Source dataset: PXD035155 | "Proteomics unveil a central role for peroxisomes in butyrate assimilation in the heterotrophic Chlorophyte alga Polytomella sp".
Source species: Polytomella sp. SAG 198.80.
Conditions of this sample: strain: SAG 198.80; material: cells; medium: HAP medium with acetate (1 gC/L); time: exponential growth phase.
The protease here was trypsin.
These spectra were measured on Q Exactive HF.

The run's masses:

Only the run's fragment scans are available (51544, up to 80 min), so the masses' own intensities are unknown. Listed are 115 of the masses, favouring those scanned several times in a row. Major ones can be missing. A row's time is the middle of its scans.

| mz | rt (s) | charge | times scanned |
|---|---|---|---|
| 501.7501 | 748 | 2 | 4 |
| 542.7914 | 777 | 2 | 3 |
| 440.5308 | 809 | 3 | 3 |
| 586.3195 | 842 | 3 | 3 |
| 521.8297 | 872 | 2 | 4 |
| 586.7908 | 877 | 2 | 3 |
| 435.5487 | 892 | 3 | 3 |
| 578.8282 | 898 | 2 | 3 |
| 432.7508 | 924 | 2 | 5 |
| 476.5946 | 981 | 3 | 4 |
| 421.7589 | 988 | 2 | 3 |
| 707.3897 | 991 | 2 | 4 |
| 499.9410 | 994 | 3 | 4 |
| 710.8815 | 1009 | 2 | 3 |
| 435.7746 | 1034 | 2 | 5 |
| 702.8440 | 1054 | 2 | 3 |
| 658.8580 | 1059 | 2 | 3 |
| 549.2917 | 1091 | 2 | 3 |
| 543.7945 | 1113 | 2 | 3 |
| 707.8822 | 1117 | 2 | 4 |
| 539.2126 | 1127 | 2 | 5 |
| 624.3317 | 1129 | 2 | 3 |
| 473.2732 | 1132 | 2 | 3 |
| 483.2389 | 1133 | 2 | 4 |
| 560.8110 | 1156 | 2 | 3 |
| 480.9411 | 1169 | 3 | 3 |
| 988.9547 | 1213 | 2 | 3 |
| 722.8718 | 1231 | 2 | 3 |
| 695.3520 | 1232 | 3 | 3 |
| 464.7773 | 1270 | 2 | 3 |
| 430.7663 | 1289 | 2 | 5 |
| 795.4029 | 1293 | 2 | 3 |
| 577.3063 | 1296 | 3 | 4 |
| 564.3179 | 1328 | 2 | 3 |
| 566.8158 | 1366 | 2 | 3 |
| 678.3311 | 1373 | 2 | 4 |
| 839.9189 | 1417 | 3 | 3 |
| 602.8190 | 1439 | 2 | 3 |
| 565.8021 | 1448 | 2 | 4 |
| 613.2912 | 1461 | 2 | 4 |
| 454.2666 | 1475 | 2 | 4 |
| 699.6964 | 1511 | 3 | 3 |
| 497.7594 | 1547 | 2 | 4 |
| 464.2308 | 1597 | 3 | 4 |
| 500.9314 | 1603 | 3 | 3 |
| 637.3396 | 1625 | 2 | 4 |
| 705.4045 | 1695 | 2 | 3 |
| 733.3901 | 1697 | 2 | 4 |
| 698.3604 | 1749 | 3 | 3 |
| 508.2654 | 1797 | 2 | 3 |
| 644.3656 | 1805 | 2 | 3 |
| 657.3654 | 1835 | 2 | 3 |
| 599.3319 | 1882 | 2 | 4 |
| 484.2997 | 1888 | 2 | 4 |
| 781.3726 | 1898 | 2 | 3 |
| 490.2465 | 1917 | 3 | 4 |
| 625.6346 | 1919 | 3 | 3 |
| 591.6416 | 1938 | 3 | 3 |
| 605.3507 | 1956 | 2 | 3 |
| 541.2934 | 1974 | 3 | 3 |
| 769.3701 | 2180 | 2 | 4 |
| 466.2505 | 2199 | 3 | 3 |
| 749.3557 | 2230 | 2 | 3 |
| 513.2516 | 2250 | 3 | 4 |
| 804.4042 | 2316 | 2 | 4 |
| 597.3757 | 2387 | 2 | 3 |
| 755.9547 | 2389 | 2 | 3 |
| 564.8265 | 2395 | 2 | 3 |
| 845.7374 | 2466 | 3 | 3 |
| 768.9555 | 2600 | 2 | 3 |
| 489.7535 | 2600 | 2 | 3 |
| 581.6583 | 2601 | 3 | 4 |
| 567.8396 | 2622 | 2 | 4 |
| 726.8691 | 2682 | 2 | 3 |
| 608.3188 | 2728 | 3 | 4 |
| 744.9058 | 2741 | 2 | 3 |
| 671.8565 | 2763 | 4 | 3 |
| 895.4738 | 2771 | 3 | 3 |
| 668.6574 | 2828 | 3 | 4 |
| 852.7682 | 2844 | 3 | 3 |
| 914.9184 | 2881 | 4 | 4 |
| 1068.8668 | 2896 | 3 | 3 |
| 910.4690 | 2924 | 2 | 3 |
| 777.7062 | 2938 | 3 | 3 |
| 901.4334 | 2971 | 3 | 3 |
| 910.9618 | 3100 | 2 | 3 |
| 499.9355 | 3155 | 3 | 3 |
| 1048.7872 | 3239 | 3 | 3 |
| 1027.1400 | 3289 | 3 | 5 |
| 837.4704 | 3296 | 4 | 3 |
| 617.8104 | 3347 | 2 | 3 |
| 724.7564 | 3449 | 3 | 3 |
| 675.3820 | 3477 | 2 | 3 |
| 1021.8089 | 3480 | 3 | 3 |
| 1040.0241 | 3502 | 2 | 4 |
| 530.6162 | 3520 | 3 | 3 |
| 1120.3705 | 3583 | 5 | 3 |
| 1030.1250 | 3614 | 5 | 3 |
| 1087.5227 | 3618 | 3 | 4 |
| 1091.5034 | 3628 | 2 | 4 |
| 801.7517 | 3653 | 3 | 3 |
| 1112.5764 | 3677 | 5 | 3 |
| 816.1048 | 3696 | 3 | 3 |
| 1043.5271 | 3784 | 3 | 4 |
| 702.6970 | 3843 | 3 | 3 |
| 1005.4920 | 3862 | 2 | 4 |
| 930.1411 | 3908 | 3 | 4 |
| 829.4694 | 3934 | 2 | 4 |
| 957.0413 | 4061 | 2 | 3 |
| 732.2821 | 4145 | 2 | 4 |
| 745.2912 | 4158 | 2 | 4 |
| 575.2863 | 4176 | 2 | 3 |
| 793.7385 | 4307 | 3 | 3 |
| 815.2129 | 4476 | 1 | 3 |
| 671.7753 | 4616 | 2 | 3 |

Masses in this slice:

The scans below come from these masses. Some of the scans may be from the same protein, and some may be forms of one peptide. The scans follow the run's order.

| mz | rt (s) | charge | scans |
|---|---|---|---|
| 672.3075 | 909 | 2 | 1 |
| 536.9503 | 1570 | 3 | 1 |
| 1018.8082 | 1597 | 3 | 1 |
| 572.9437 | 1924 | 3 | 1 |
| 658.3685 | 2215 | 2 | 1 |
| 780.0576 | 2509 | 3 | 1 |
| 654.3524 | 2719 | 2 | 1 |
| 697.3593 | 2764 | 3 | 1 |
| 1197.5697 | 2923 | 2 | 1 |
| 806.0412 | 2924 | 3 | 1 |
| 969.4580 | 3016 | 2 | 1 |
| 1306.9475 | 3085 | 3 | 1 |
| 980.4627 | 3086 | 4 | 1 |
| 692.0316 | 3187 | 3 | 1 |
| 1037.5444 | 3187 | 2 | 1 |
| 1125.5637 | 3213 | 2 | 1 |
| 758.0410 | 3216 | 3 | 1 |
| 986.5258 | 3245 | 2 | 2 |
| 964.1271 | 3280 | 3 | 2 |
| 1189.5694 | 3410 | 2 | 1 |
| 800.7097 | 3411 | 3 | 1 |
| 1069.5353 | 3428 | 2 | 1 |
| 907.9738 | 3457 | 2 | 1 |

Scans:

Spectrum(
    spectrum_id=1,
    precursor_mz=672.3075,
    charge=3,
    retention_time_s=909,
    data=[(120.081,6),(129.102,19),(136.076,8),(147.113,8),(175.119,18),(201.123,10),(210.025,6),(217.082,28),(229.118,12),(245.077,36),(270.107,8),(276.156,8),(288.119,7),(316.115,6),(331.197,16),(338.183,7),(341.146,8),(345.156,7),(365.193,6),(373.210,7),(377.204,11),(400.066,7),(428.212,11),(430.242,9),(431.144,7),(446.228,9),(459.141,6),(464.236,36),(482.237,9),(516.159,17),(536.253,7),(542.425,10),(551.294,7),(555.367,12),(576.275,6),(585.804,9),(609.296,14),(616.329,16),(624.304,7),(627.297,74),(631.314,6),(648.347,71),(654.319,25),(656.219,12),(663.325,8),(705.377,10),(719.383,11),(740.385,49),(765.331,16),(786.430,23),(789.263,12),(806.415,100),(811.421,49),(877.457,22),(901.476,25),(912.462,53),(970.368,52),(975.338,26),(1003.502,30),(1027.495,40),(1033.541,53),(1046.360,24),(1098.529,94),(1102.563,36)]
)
Likeliest peptide: NHLGNNDGC(+57.02)NLSAPQTFR
Match confidence: almost certain, 99%
From: inositol-3-phosphate synthase (PPAR00522_LOCUS19933, A0A7S0VHK9, Polytomella parva)
Peak labels:
175.119	y1
551.294	y4
648.347	y5
719.383	y6
806.415	y7
1033.541	y9
365.193	b3
536.253	b5
765.331	b7
631.314	y5-NH3
120.081	immonium F

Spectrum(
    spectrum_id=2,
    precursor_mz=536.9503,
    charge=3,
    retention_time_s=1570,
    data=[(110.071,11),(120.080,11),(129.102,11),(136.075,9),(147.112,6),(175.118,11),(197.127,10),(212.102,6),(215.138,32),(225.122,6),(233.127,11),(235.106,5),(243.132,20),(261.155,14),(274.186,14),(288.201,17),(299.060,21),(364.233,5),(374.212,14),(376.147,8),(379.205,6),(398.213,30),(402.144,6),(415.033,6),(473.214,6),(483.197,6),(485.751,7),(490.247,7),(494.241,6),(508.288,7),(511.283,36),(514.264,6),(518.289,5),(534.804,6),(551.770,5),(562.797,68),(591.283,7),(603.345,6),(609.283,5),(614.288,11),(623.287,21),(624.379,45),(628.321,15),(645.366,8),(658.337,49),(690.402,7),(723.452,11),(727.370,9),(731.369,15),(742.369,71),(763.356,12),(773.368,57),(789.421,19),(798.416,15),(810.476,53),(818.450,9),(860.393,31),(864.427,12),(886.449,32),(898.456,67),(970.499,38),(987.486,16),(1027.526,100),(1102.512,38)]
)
Likeliest peptide: ELLEPGC(+57.02)SVLLHNK
Match confidence: almost certain, 99%
From: 26S proteasome regulatory subunit 4 homolog (PPAR00522_LOCUS17456, A0A7S0VBW3, Polytomella parva)
Peak labels:
147.112	y1
261.155	y2
398.213	y3
624.379	y5
723.452	y6
810.476	y7
970.499	y8
485.751	y8++
1027.526	y9
514.264	y9++
562.797	y10++
243.132	b2
129.102	y1-H2O
225.122	b2-H2O
215.138	a2
364.233	int LLH
402.144	int PGC(+57.02)S
614.288	int PGC(+57.02)SVL
110.071	immonium H

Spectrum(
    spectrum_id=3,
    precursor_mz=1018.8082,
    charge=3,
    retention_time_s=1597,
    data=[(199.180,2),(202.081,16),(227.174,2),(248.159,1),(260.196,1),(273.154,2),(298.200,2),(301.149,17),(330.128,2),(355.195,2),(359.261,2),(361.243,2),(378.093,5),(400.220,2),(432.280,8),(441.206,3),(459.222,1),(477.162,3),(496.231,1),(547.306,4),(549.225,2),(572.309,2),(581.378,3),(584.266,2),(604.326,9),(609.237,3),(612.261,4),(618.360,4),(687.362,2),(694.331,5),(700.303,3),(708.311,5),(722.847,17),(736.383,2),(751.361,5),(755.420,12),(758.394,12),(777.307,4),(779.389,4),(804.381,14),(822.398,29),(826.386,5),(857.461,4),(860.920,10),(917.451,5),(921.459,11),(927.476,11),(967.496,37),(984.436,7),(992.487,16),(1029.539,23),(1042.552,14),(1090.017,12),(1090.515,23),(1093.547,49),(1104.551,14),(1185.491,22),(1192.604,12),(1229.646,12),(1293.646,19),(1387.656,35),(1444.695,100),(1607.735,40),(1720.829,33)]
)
Likeliest peptide: SNVVDDM(+15.99)VGSNSILYGPGEHPDHC(+57.02)VVIK
Match confidence: almost certain, 99%
From: inositol-3-phosphate synthase (PPAR00522_LOCUS19933, A0A7S0VHK9, Polytomella parva)
Peak labels:
260.196	y2
359.261	y3
618.360	y5
755.420	y6
967.496	y8
1104.551	y9
1387.656	y12
694.331	y12++
1444.695	y13
722.847	y13++
1607.735	y14
804.381	y14++
1720.829	y15
860.920	y15++
917.451	y16++
1090.017	y20++
202.081	b2
301.149	b3
400.220	b4
777.307	b7
612.261	b6-H2O
273.154	a3
199.180	int IL-CO
227.174	int IL
330.128	int VDD
378.093	int DDM(+15.99)
477.162	int VDDM(+15.99)
496.231	int HC(+57.02)VV
609.237	int PDHC(+57.02)V
708.311	int PDHC(+57.02)VV
1090.515	y20++ isotope

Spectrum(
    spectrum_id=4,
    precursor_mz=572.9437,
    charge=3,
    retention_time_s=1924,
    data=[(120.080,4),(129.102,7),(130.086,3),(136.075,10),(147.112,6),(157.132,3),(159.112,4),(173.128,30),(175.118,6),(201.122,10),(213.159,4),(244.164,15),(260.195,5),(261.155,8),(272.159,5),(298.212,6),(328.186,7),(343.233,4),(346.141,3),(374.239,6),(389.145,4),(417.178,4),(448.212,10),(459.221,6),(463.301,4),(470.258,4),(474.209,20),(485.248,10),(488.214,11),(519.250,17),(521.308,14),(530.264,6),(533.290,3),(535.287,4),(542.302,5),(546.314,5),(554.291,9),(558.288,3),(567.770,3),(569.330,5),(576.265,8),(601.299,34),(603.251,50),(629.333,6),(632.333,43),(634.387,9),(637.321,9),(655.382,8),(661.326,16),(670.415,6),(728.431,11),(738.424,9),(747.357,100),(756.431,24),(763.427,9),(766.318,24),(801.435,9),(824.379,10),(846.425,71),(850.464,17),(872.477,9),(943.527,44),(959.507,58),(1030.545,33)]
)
Likeliest peptide: RAMDEYTSEIFLGGK
Match confidence: almost certain, 99%
From: inositol-3-phosphate synthase (PPAR00522_LOCUS19933, A0A7S0VHK9, Polytomella parva)
Peak labels:
147.112	y1
261.155	y3
374.239	y4
521.308	y5
634.387	y6
763.427	y7
850.464	y8
474.209	b4
603.251	b5
766.318	b6
129.102	y1-H2O
130.086	y1-NH3
120.080	immonium F
136.075	immonium Y

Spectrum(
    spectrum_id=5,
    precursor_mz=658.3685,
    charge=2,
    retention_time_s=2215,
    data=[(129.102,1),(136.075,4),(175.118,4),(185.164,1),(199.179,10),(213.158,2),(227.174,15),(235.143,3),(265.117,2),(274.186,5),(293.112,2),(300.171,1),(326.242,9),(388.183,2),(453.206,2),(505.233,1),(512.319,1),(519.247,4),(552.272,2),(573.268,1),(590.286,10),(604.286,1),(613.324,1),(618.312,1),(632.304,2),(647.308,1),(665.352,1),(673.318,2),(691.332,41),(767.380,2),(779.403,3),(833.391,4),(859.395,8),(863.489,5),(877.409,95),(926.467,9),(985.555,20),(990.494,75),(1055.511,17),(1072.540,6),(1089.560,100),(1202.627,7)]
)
Likeliest peptide: IIVLWTANTER
Match confidence: almost certain, 99%
From: inositol-3-phosphate synthase (PPAR00522_LOCUS19933, A0A7S0VHK9, Polytomella parva)
Peak labels:
175.118	y1
519.247	y4
590.286	y5
691.332	y6
877.409	y7
990.494	y8
1089.560	y9
227.174	b2
326.242	b3
388.183	y3-NH3
673.318	y6-H2O
859.395	y7-H2O
1072.540	y9-NH3
199.179	a2
185.164	int IV-CO
213.158	int IV
300.171	int LW
512.319	int IVLW

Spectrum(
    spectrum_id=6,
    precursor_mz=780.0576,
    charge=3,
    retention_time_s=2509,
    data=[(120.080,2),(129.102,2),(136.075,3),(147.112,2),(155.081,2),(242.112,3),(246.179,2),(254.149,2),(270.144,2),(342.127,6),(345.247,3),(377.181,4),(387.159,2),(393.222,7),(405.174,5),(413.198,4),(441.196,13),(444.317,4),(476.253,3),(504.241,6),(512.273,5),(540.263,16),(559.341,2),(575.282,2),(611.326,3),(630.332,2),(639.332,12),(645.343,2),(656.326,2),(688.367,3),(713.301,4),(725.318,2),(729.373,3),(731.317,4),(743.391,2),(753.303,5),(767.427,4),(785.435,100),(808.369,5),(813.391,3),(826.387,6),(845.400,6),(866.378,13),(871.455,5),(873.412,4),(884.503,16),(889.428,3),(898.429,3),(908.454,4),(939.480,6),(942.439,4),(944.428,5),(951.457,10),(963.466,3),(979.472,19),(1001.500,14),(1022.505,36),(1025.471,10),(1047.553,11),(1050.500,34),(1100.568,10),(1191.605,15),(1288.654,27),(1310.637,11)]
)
Likeliest peptide: not identified

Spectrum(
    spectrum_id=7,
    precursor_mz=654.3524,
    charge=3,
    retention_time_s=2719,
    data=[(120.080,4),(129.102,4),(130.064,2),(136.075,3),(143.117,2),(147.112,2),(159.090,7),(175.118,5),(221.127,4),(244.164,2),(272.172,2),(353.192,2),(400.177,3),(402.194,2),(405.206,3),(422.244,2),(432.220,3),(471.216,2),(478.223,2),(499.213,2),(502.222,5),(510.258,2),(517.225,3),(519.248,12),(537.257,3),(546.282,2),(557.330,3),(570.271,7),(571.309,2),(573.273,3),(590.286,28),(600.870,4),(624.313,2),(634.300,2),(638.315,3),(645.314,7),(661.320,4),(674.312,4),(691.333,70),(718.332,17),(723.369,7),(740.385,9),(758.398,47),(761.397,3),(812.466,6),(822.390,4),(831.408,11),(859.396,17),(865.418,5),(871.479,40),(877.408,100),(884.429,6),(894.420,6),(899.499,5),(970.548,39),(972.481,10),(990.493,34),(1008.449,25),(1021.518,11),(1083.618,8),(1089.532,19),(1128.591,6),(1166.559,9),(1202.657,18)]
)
Likeliest peptide: ASSGVDKIIVLWTANTER as its M+1 isotope
Match confidence: almost certain, 99%
From: inositol-3-phosphate synthase (PPAR00522_LOCUS19933, A0A7S0VHK9, Polytomella parva)
Peak labels:
175.118	y1
405.206	y3
519.248	y4
590.286	y5
691.333	y6
877.408	y7
990.493	y8
1202.657	y10
402.194	b5
517.225	b6
645.314	b7
758.398	b8
871.479	b9
970.548	b10
502.222	y4-NH3
674.312	y6-NH3
859.396	y7-H2O
972.481	y8-H2O
499.213	b6-H2O
740.385	b8-H2O
159.090	immonium W

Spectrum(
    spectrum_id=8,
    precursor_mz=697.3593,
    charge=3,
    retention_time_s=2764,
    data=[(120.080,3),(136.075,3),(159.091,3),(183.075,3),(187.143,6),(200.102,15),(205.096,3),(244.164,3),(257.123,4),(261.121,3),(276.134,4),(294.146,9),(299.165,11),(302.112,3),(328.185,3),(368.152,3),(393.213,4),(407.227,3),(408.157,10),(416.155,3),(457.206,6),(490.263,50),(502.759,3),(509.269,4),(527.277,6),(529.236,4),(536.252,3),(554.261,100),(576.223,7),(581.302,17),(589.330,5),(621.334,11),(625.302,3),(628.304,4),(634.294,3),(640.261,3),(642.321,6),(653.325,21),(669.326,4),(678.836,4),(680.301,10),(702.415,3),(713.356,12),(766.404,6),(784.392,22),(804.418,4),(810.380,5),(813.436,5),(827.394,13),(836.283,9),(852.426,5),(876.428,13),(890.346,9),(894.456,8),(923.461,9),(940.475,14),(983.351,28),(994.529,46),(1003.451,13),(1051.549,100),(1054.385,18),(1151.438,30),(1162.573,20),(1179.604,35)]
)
Likeliest peptide: AQVLDWNLQQQLVPYM(+15.99)K
Match confidence: almost certain, 99%
From: inositol-3-phosphate synthase (PPAR00522_LOCUS19933, A0A7S0VHK9, Polytomella parva)
Peak labels:
294.146	y2
457.206	y3
554.261	y4
653.325	y5
766.404	y6
894.456	y7
200.102	b2
299.165	b3
527.277	b5
713.356	b6
827.394	b7
940.475	b8
276.134	y2-H2O
490.263	y4-CH4SO
589.330	y5-CH4SO
702.415	y6-CH4SO
183.075	b2-NH3
509.269	b5-H2O
810.380	b7-NH3
923.461	b8-NH3
328.185	int VLD
408.157	int PYM(+15.99)
416.155	int DWN
529.236	int LDWN
136.075	immonium Y
159.091	immonium W

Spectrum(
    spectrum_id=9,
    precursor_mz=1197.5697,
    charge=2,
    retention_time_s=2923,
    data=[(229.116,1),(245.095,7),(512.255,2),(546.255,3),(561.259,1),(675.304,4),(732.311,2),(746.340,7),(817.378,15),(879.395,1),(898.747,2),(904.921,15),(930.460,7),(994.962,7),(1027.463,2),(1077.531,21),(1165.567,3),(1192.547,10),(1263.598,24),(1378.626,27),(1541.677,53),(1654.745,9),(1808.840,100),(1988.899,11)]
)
Likeliest peptide: DLLPM(+15.99)PGIYDADFIAANQEER
Match confidence: almost certain, 99%
From: inositol-3-phosphate synthase (PPAR00522_LOCUS19933, A0A7S0VHK9, Polytomella parva)
Peak labels:
561.259	y4
675.304	y5
746.340	y6
817.378	y7
930.460	y8
1077.531	y9
1192.547	y10
1263.598	y11
1378.626	y12
1541.677	y13
1654.745	y14
1808.840	y16
904.921	y16++
229.116	b2
1165.567	parent-CH4SO++
245.095	int PM(+15.99)
512.255	int PM(+15.99)PGI
546.255	int PGIYD

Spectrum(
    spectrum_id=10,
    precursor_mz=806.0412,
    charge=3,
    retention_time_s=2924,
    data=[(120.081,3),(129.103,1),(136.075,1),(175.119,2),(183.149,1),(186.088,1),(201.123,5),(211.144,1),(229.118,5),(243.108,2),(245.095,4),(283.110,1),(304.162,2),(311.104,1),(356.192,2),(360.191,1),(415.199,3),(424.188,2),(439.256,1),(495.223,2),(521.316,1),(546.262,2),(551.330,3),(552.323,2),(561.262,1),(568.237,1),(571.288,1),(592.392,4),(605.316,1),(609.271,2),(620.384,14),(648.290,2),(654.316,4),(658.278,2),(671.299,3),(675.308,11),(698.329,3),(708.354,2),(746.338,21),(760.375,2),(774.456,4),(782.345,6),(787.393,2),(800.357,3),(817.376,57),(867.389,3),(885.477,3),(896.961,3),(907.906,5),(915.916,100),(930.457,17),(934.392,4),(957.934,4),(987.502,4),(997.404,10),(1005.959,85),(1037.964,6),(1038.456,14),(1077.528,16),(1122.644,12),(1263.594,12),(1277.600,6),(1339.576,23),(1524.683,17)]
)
Compared with scan 9, this peptide measures about 21.98 Da heavier. The peaks in common include that scan's b2, y4, y5, y6, y7, y8, y9 and y11. Moved by the same mass, divided by the ion's charge: scan 9's y16++ to 915.916.
Likeliest peptide: DLLPM(+15.99)PGIYDADFIAANQEER with a sodium ion in place of a proton (+21.982 Da); the site is not settled
Match confidence: highly likely, 90%
From: inositol-3-phosphate synthase (PPAR00522_LOCUS19933, A0A7S0VHK9, Polytomella parva)
Peak labels:
175.119	y1
304.162	y2
561.262	y4
675.308	y5
746.338	y6
817.376	y7
930.457	y8
1077.528	y9
1263.594	y11
782.345	y13++
867.389	y15++
915.916	y16++
1037.964	y18++
229.118	b2
439.256	b4
1339.576	b12
415.199	y3-H2O
658.278	y5-NH3
1005.959	y18-CH4SO++
201.123	a2
800.357	parent-NH3+++
183.149	int LP-CO
186.088	int AN
211.144	int LP
243.108	int NQ
245.095	int PM(+15.99)
568.237	int PGIYD(+21.98)
120.081	immonium F
136.075	immonium Y

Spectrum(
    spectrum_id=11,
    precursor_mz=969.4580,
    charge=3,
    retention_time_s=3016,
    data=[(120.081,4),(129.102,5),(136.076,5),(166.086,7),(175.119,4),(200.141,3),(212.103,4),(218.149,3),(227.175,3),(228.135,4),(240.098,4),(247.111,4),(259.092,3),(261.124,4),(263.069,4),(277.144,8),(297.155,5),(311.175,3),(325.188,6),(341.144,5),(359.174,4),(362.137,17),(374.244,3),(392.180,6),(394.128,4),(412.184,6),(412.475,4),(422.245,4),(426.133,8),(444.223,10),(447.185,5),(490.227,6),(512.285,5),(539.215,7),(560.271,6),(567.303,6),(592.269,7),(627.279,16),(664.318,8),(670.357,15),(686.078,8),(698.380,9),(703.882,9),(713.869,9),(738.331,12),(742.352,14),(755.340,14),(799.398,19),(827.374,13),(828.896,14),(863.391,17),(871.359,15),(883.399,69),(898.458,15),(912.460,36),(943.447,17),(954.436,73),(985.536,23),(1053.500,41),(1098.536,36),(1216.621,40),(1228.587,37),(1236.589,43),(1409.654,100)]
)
Likeliest peptide: VM(+15.99)DYLLLEEEFVNNQVAGAQHEDAR
Match confidence: highly likely, 90%
From: 26S proteasome regulatory subunit 4 homolog (PPAR00522_LOCUS17456, A0A7S0VBW3, Polytomella parva)
Peak labels:
175.119	y1
490.227	y4
627.279	y5
755.340	y6
883.399	y8
954.436	y9
1053.500	y10
1409.654	y13
247.111	b2
362.137	b3
200.141	int QV-CO
227.175	int LL
228.135	int QV
259.092	int EE
263.069	int M(+15.99)D
392.180	int DYL
426.133	int M(+15.99)DY
539.215	int M(+15.99)DYL
120.081	immonium F
136.076	immonium Y

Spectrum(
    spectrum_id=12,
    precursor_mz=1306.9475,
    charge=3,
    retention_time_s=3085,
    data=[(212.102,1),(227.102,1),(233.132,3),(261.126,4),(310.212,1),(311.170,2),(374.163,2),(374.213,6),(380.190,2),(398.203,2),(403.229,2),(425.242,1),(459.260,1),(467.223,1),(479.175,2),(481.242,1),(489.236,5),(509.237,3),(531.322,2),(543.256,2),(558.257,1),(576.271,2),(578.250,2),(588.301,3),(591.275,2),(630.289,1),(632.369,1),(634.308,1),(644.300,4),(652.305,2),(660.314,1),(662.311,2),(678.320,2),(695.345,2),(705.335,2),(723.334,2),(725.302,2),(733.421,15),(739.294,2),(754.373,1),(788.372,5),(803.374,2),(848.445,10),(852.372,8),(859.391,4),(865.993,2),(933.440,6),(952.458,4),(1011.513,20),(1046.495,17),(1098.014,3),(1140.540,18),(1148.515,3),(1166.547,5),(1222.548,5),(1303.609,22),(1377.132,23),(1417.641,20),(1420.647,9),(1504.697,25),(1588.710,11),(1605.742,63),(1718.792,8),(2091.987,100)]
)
Likeliest peptide: M(+15.99)LLDSFEVQSPNVSYTPEFITSNYEYDTTKIDR
Match confidence: almost certain, 99%
From: inositol-3-phosphate synthase (PPAR00522_LOCUS19933, A0A7S0VHK9, Polytomella parva)
Peak labels:
403.229	y3
531.322	y4
632.369	y5
733.421	y6
848.445	y7
1011.513	y8
1140.540	y9
1303.609	y10
652.305	y10++
1417.641	y11
1504.697	y12
1605.742	y13
803.374	y13++
1718.792	y14
933.440	y15++
2091.987	y17
1046.495	y17++
1377.132	y23++
1420.647	y24++
261.126	b2
374.213	b3
489.236	b4
576.271	b5
723.334	b6
852.372	b7
1166.547	b10
1588.710	y13-NH3
310.212	b3-CH4SO
558.257	b5-H2O
705.335	b6-H2O
1148.515	b10-H2O
233.132	a2
695.345	a6
212.102	int PN
227.102	int PE
311.170	int PNV
398.203	int SPNV
479.175	int DSFE
588.301	int PEFIT
662.311	int PNVSYT

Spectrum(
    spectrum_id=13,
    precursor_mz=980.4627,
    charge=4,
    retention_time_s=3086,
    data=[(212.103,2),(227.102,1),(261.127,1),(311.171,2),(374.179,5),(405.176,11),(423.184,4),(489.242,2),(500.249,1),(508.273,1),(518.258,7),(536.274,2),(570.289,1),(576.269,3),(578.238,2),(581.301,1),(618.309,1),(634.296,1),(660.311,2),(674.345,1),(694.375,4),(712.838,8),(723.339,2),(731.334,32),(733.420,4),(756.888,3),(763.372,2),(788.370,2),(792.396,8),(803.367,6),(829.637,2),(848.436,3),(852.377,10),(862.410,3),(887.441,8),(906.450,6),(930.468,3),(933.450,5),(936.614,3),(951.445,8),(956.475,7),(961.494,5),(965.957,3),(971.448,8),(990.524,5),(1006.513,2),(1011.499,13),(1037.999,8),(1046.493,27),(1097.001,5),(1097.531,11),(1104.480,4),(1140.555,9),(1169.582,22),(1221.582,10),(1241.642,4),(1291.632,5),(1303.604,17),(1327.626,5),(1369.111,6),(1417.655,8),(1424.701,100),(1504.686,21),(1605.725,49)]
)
Same neutral mass as scan 12, at another charge and at about the same time. The peaks in common include scan 12's y9, y10, y11, y12, y13, y13++, y15++ and y17++.
Likeliest peptide: M(+15.99)LLDSFEVQSPNVSYTPEFITSNYEYDTTKIDR
Match confidence: almost certain, 99%
From: inositol-3-phosphate synthase (PPAR00522_LOCUS19933, A0A7S0VHK9, Polytomella parva)
Peak labels:
733.420	y6
848.436	y7
1011.499	y8
1140.555	y9
1303.604	y10
1417.655	y11
1504.686	y12
1605.725	y13
803.367	y13++
933.450	y15++
1046.493	y17++
1097.001	y18++
261.127	b2
489.242	b4
576.269	b5
723.339	b6
852.377	b7
951.445	b8
1037.999	y17-NH3++
887.441	b8-CH4SO
311.171	int PNV

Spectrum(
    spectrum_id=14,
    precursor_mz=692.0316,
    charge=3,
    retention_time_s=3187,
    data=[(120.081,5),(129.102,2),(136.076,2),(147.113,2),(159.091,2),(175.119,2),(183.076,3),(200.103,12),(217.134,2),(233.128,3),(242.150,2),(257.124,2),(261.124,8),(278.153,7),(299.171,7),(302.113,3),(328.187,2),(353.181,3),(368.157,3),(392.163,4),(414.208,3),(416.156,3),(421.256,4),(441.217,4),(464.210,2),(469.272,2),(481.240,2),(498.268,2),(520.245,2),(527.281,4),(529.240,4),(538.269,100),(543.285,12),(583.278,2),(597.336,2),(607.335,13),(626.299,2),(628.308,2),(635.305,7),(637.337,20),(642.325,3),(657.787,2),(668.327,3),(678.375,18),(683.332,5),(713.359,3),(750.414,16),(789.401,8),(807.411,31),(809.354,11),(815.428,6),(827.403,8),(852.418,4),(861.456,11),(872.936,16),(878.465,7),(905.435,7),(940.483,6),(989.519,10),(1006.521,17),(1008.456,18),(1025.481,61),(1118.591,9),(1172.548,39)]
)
Relative to scan 8, this peptide measures about 15.98 Da lighter. Recurring here: that scan's b2, b3, b5, b6, b7 and b8. Shifted by that mass: scan 8's y3 to 441.217, y4 to 538.269, y5 to 637.337, y6 to 750.414.
Likeliest peptide: AQVLDWNLQQQLVPYMK
Match confidence: almost certain, 99%
From: inositol-3-phosphate synthase (PPAR00522_LOCUS19933, A0A7S0VHK9, Polytomella parva)
Peak labels:
147.113	y1
278.153	y2
441.217	y3
538.269	y4
637.337	y5
750.414	y6
200.103	b2
299.171	b3
527.281	b5
713.359	b6
827.403	b7
940.483	b8
129.102	y1-H2O
261.124	y2-NH3
861.456	y7-NH3
989.519	y8-NH3
183.076	b2-NH3
242.150	int LQ
257.124	int QQ
302.113	int DW
328.187	int VLD
392.163	int PYM
416.156	int DWN
498.268	int LQQQ
529.240	int LDWN
136.076	immonium Y
159.091	immonium W

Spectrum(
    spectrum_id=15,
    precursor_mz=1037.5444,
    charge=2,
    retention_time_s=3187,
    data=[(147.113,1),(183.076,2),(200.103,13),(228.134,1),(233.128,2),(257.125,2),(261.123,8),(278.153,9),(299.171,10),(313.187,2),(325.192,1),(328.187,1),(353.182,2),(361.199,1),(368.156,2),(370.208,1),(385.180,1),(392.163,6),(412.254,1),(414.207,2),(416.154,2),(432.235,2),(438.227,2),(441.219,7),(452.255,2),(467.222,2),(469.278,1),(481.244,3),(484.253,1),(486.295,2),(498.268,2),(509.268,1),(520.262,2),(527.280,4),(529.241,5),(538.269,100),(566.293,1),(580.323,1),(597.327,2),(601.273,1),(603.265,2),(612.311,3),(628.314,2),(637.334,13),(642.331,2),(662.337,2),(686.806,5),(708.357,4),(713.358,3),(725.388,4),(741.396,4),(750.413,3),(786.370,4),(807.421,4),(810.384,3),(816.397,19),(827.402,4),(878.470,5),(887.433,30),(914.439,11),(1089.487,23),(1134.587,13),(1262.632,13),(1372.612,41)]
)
Same neutral mass as scan 14, at another charge and at about the same time. Recurring here: scan 14's b6, b7, y1, y2, y3, y4, y5 and y6.
Likeliest peptide: AQVLDWNLQQQLVPYMK
Match confidence: almost certain, 99%
From: inositol-3-phosphate synthase (PPAR00522_LOCUS19933, A0A7S0VHK9, Polytomella parva)
Peak labels:
147.113	y1
278.153	y2
441.219	y3
538.269	y4
637.334	y5
750.413	y6
878.470	y7
1134.587	y9
200.103	b2
299.171	b3
412.254	b4
527.280	b5
713.358	b6
827.402	b7
261.123	y2-NH3
183.076	b2-NH3
509.268	b5-H2O
810.384	b7-NH3
228.134	int QV
257.125	int QQ
328.187	int VLD
370.208	int LQQ
385.180	int QQQ
392.163	int PYM
416.154	int DWN
469.278	int QQLV
484.253	int NLQQ
498.268	int LQQQ
529.241	int LDWN

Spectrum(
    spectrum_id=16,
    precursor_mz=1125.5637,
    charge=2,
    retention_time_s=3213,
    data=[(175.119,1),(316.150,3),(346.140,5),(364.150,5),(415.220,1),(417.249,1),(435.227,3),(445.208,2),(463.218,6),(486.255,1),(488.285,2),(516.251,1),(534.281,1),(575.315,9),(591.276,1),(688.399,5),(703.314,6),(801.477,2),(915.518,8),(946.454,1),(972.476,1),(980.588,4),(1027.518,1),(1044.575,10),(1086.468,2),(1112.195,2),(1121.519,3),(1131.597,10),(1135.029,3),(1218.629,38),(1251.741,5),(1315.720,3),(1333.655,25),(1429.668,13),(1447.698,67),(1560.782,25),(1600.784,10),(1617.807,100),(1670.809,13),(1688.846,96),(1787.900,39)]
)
Likeliest peptide: FSEVVAGLNDSSENLLSAIER
Match confidence: almost certain, 99%
From: inositol-3-phosphate synthase (PPAR00522_LOCUS19933, A0A7S0VHK9, Polytomella parva)
Peak labels:
175.119	y1
417.249	y3
488.285	y4
575.315	y5
688.399	y6
801.477	y7
915.518	y8
1044.575	y9
1131.597	y10
1218.629	y11
1333.655	y12
1447.698	y13
1560.782	y14
1617.807	y15
1688.846	y16
1787.900	y17
364.150	b3
463.218	b4
1600.784	y15-NH3
346.140	b3-H2O
445.208	b4-H2O
316.150	int SEV
415.220	int SEVV

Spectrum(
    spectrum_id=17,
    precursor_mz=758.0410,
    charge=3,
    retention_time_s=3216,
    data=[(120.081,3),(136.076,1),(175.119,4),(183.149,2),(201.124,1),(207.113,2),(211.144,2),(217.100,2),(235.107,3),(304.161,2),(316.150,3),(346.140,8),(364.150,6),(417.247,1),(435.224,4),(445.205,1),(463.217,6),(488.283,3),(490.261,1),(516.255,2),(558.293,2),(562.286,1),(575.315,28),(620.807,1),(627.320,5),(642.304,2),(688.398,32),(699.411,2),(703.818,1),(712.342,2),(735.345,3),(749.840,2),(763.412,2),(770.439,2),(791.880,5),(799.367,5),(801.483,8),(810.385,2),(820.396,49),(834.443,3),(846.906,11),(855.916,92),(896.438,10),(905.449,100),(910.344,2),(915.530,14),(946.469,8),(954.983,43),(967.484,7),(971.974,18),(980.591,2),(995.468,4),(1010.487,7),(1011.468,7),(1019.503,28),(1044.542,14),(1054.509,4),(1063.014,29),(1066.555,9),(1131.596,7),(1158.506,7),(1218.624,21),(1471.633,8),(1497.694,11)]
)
Relative to scan 16, the neutral mass is about 21.99 Da heavier. Shared peaks include that scan's y3, y4, y5, y6, y7, y8, y10 and y11.
Likeliest peptide: FSEVVAGLNDSSENLLSAIER + a sodium ion in place of a proton (+21.982 Da) (site open)
Match confidence: highly likely, 90%
From: inositol-3-phosphate synthase (PPAR00522_LOCUS19933, A0A7S0VHK9, Polytomella parva)
Peak labels:
175.119	y1
304.161	y2
417.247	y3
488.283	y4
575.315	y5
688.398	y6
801.483	y7
915.530	y8
1131.596	y10
1218.624	y11
735.345	y13++
791.880	y14++
820.396	y15++
855.916	y16++
905.449	y17++
954.983	y18++
1019.503	y19++
1063.014	y20++
235.107	b2
364.150	b3
463.217	b4
562.286	b5
1471.633	b14
558.293	y5-NH3
846.906	y16-H2O++
896.438	y17-H2O++
946.469	y18-NH3++
1054.509	y20-NH3++
217.100	b2-H2O
346.140	b3-H2O
445.205	b4-H2O
207.113	a2
435.224	a4
201.124	int LS
316.150	int SEV
120.081	immonium F

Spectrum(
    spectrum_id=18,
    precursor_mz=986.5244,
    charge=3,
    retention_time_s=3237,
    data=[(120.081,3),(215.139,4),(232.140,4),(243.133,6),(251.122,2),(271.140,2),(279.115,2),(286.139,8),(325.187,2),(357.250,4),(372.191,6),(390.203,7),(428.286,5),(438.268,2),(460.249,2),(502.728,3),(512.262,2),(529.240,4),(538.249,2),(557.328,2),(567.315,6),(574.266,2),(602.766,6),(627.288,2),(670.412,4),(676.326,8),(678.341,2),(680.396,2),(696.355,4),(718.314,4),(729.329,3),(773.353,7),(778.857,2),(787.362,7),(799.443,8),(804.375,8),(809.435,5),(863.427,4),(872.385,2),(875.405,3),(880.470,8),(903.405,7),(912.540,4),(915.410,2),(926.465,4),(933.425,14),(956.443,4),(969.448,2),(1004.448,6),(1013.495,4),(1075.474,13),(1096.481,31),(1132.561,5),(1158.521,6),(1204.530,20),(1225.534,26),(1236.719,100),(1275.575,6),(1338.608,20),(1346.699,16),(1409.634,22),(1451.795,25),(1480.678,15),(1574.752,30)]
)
Likeliest peptide: unknown
Some peaks fit a peptide that may have been co-isolated: EIFMSQPNLLELEAPIK [z=2] - b2 243.133, y3 357.250, b3 390.203, y4 428.286, y5 557.328, y6 670.412, y8 912.540, y11 1236.719

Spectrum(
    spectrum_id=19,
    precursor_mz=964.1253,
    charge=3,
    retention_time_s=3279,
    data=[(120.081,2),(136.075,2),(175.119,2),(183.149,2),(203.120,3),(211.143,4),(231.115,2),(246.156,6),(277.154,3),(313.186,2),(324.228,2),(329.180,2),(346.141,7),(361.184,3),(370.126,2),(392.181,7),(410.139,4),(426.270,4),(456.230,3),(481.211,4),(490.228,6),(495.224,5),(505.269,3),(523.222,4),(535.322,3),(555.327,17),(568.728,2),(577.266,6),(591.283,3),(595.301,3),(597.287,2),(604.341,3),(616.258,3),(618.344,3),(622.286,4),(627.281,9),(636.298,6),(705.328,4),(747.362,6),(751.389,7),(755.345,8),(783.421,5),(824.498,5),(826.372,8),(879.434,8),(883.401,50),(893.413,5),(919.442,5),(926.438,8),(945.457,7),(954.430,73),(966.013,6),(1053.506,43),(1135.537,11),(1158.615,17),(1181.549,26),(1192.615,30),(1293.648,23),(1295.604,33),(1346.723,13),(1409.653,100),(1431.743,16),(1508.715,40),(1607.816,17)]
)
Compared with scan 11, this peptide measures about 16.00 Da lighter. The peaks in common include that scan's y1, y4, y5, y6, y8, y9, y10 and y13. Moved by the same mass: scan 11's b2 to 231.115, b3 to 346.141.
Likeliest peptide: VMDYLLLEEEFVNNQVAGAQHEDAR
Match confidence: almost certain, 99%
From: 26S proteasome regulatory subunit 4 homolog (PPAR00522_LOCUS17456, A0A7S0VBW3, Polytomella parva)
Peak labels:
175.119	y1
246.156	y2
361.184	y3
490.228	y4
627.281	y5
755.345	y6
826.372	y7
883.401	y8
954.430	y9
1053.506	y10
1181.549	y11
591.283	y11++
1295.604	y12
1409.653	y13
705.328	y13++
1508.715	y14
231.115	b2
346.141	b3
622.286	b5
203.120	a2
277.154	int YL
392.181	int DYL
410.139	int MDY
523.222	int MDYL
120.081	immonium F
136.075	immonium Y

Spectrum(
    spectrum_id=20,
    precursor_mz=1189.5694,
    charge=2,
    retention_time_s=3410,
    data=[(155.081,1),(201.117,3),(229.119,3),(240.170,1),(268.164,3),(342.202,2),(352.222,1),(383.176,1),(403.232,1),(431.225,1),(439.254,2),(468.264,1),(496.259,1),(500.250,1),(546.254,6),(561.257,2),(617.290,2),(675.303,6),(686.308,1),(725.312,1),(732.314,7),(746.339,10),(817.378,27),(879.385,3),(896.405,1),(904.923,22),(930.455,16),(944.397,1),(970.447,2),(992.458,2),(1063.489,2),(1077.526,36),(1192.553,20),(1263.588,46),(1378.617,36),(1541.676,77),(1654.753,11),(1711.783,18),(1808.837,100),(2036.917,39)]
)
Relative to scan 9, the neutral mass is about 16.00 Da lighter. The peaks in common include that scan's y9, y10, y11, y12, y13, y14, y16 and y16++.
Likeliest peptide: DLLPMPGIYDADFIAANQEER
Match confidence: almost certain, 99%
From: inositol-3-phosphate synthase (PPAR00522_LOCUS19933, A0A7S0VHK9, Polytomella parva)
Peak labels:
561.257	y4
675.303	y5
746.339	y6
817.378	y7
930.455	y8
1077.526	y9
1192.553	y10
1263.588	y11
1378.617	y12
1541.676	y13
1654.753	y14
1711.783	y15
1808.837	y16
904.923	y16++
970.447	y17++
2036.917	y18
229.119	b2
342.202	b3
439.254	b4
896.405	y16-NH3++
155.081	int PG
268.164	int PGI
383.176	int PMPG
403.232	int FIAA
431.225	int PGIY
496.259	int PMPGI
546.254	int PGIYD
617.290	int PGIYDA

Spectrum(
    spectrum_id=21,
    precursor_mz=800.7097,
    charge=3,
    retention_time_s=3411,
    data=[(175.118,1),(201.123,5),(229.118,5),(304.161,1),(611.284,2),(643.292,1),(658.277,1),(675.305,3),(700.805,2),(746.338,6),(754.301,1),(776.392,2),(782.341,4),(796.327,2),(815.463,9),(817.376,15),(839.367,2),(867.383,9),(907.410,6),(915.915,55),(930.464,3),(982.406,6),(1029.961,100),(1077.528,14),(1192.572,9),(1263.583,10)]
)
Compared with scan 10, the neutral mass is about 15.99 Da lighter. Shared peaks include scan 10's y6, y7, y8, y9, y11, y13++, y15++ and y16++. Moved by the same mass, divided by the ion's charge: scan 10's y18++ to 1029.961.
Likeliest peptide: DLLPMPGIYDADFIAANQEER, carrying a sodium ion in place of a proton (+21.982 Da) at an undetermined site
Match confidence: highly likely, 90%
From: inositol-3-phosphate synthase (PPAR00522_LOCUS19933, A0A7S0VHK9, Polytomella parva)
Peak labels:
175.118	y1
304.161	y2
675.305	y5
746.338	y6
817.376	y7
930.464	y8
1077.528	y9
1192.572	y10
1263.583	y11
700.805	y12++
782.341	y13++
867.383	y15++
915.915	y16++
1029.961	y18++
229.118	b2
658.277	y5-NH3
907.410	y16-NH3++
201.123	a2

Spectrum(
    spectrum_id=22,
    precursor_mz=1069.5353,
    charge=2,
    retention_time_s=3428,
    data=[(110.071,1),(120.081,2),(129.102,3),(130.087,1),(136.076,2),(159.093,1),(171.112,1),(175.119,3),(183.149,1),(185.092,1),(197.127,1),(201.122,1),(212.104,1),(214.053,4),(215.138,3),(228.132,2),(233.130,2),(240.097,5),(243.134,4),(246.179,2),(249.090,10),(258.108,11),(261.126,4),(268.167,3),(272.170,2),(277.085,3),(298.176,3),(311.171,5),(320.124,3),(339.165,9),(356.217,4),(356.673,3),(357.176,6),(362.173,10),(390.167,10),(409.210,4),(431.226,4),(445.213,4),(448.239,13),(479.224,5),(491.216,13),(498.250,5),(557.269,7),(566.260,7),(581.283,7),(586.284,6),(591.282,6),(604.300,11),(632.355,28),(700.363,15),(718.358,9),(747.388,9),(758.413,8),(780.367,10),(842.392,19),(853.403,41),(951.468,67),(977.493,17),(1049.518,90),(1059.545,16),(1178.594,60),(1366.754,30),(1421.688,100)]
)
Likeliest peptide: TM(+15.99)LELLNQLDGFDAISDVK
Match confidence: almost certain, 99%
From: 26S proteasome regulatory subunit 4 homolog (PPAR00522_LOCUS17456, A0A7S0VBW3, Polytomella parva)
Peak labels:
246.179	y2
448.239	y4
632.355	y6
747.388	y7
951.468	y9
1421.688	y13
249.090	b2
362.173	b3
491.216	b4
604.300	b5
129.102	y1-H2O
130.087	y1-NH3
185.092	b2-CH4SO
298.176	b3-CH4SO
586.284	b5-H2O
320.124	int DGF
356.217	int LEL
357.176	int QLD
390.167	int M(+15.99)LE
120.081	immonium F

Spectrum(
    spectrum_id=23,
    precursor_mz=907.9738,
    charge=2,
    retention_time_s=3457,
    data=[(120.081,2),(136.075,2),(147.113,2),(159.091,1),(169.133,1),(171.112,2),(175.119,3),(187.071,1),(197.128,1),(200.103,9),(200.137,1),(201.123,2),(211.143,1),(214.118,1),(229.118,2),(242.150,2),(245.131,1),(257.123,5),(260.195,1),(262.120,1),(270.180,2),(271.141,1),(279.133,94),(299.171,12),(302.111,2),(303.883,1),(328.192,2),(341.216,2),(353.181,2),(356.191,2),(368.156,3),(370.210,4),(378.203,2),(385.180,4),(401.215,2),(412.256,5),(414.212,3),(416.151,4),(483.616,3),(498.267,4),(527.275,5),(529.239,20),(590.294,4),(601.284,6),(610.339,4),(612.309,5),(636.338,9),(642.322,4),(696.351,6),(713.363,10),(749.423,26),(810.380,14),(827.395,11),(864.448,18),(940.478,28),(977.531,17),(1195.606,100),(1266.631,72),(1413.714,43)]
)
Compared with scan 14, the neutral mass is about 259.14 Da lighter. The peaks in common include scan 14's b2, b3, b5, b6, b7 and b8. Shifted by that mass: scan 14's y4 to 279.133 (y2 here), y5 to 378.203 (y3 here).
Likeliest peptide: AQVLDWNLQQQLVPY
Match confidence: almost certain, 99%
From: inositol-3-phosphate synthase (PPAR00522_LOCUS19933, A0A7S0VHK9, Polytomella parva)
Peak labels:
279.133	y2
378.203	y3
200.103	b2
299.171	b3
412.256	b4
527.275	b5
713.363	b6
827.395	b7
940.478	b8
810.380	b7-NH3
341.216	int QVL
356.191	int NLQ
370.210	int LQQ
385.180	int QQQ
414.212	int WNL
498.267	int LQQQ
529.239	int LDWN
136.075	immonium Y
159.091	immonium W

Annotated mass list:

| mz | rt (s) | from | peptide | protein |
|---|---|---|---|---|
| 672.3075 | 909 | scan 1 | NHLGNNDGC(+57.02)NLSAPQTFR | inositol-3-phosphate synthase (A0A7S0VHK9) |
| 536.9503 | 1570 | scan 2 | ELLEPGC(+57.02)SVLLHNK | 26S proteasome regulatory subunit 4 homolog (A0A7S0VBW3) |
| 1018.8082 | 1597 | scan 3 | SNVVDDM(+15.99)VGSNSILYGPGEHPDHC(+57.02)VVIK | inositol-3-phosphate synthase (A0A7S0VHK9) |
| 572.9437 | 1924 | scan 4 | RAMDEYTSEIFLGGK | inositol-3-phosphate synthase (A0A7S0VHK9) |
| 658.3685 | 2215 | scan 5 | IIVLWTANTER | inositol-3-phosphate synthase (A0A7S0VHK9) |
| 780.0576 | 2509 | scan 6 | unlabelled | - |
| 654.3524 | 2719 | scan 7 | ASSGVDKIIVLWTANTER as its M+1 isotope | inositol-3-phosphate synthase (A0A7S0VHK9) |
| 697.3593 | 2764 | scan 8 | AQVLDWNLQQQLVPYM(+15.99)K | inositol-3-phosphate synthase (A0A7S0VHK9) |
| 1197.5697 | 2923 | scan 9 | DLLPM(+15.99)PGIYDADFIAANQEER | inositol-3-phosphate synthase (A0A7S0VHK9) |
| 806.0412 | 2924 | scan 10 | DLLPM(+15.99)PGIYDADFIAANQEER + a sodium ion in place of a proton (+21.982 Da) (site open) | inositol-3-phosphate synthase (A0A7S0VHK9) |
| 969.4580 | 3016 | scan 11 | VM(+15.99)DYLLLEEEFVNNQVAGAQHEDAR | 26S proteasome regulatory subunit 4 homolog (A0A7S0VBW3) |
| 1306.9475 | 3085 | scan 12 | M(+15.99)LLDSFEVQSPNVSYTPEFITSNYEYDTTKIDR | inositol-3-phosphate synthase (A0A7S0VHK9) |
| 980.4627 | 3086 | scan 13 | M(+15.99)LLDSFEVQSPNVSYTPEFITSNYEYDTTKIDR | inositol-3-phosphate synthase (A0A7S0VHK9) |
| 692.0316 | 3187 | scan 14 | AQVLDWNLQQQLVPYMK | inositol-3-phosphate synthase (A0A7S0VHK9) |
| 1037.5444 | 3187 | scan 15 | AQVLDWNLQQQLVPYMK | inositol-3-phosphate synthase (A0A7S0VHK9) |
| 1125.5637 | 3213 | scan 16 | FSEVVAGLNDSSENLLSAIER | inositol-3-phosphate synthase (A0A7S0VHK9) |
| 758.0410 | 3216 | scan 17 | FSEVVAGLNDSSENLLSAIER, carrying a sodium ion in place of a proton (+21.982 Da) at an undetermined site | inositol-3-phosphate synthase (A0A7S0VHK9) |
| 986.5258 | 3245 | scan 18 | unlabelled | - |
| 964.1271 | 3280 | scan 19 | VMDYLLLEEEFVNNQVAGAQHEDAR | 26S proteasome regulatory subunit 4 homolog (A0A7S0VBW3) |
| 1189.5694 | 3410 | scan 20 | DLLPMPGIYDADFIAANQEER | inositol-3-phosphate synthase (A0A7S0VHK9) |
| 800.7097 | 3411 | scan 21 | DLLPMPGIYDADFIAANQEER and a sodium ion in place of a proton (+21.982 Da), position not fixed by the fragments | inositol-3-phosphate synthase (A0A7S0VHK9) |
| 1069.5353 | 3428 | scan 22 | TM(+15.99)LELLNQLDGFDAISDVK | 26S proteasome regulatory subunit 4 homolog (A0A7S0VBW3) |
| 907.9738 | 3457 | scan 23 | AQVLDWNLQQQLVPY | inositol-3-phosphate synthase (A0A7S0VHK9) |

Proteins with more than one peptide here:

- Scans 1, 3, 4, 5, 7, 8, 9, 10, 12, 13, 14, 15, 16, 17, 20, 21 and 23: 10 peptides of inositol-3-phosphate synthase (PPAR00522_LOCUS19933, A0A7S0VHK9, Polytomella parva). These scans cover residues 1-33, 153-190, 215-253, 333-350, 357-384 and 394-408 of its 508 residues.
- Scans 2, 11, 19 and 22: 3 peptides of 26S proteasome regulatory subunit 4 homolog (PPAR00522_LOCUS17456, A0A7S0VBW3, Polytomella parva). These scans cover residues 71-95, 145-158 and 311-329 of its 443 residues.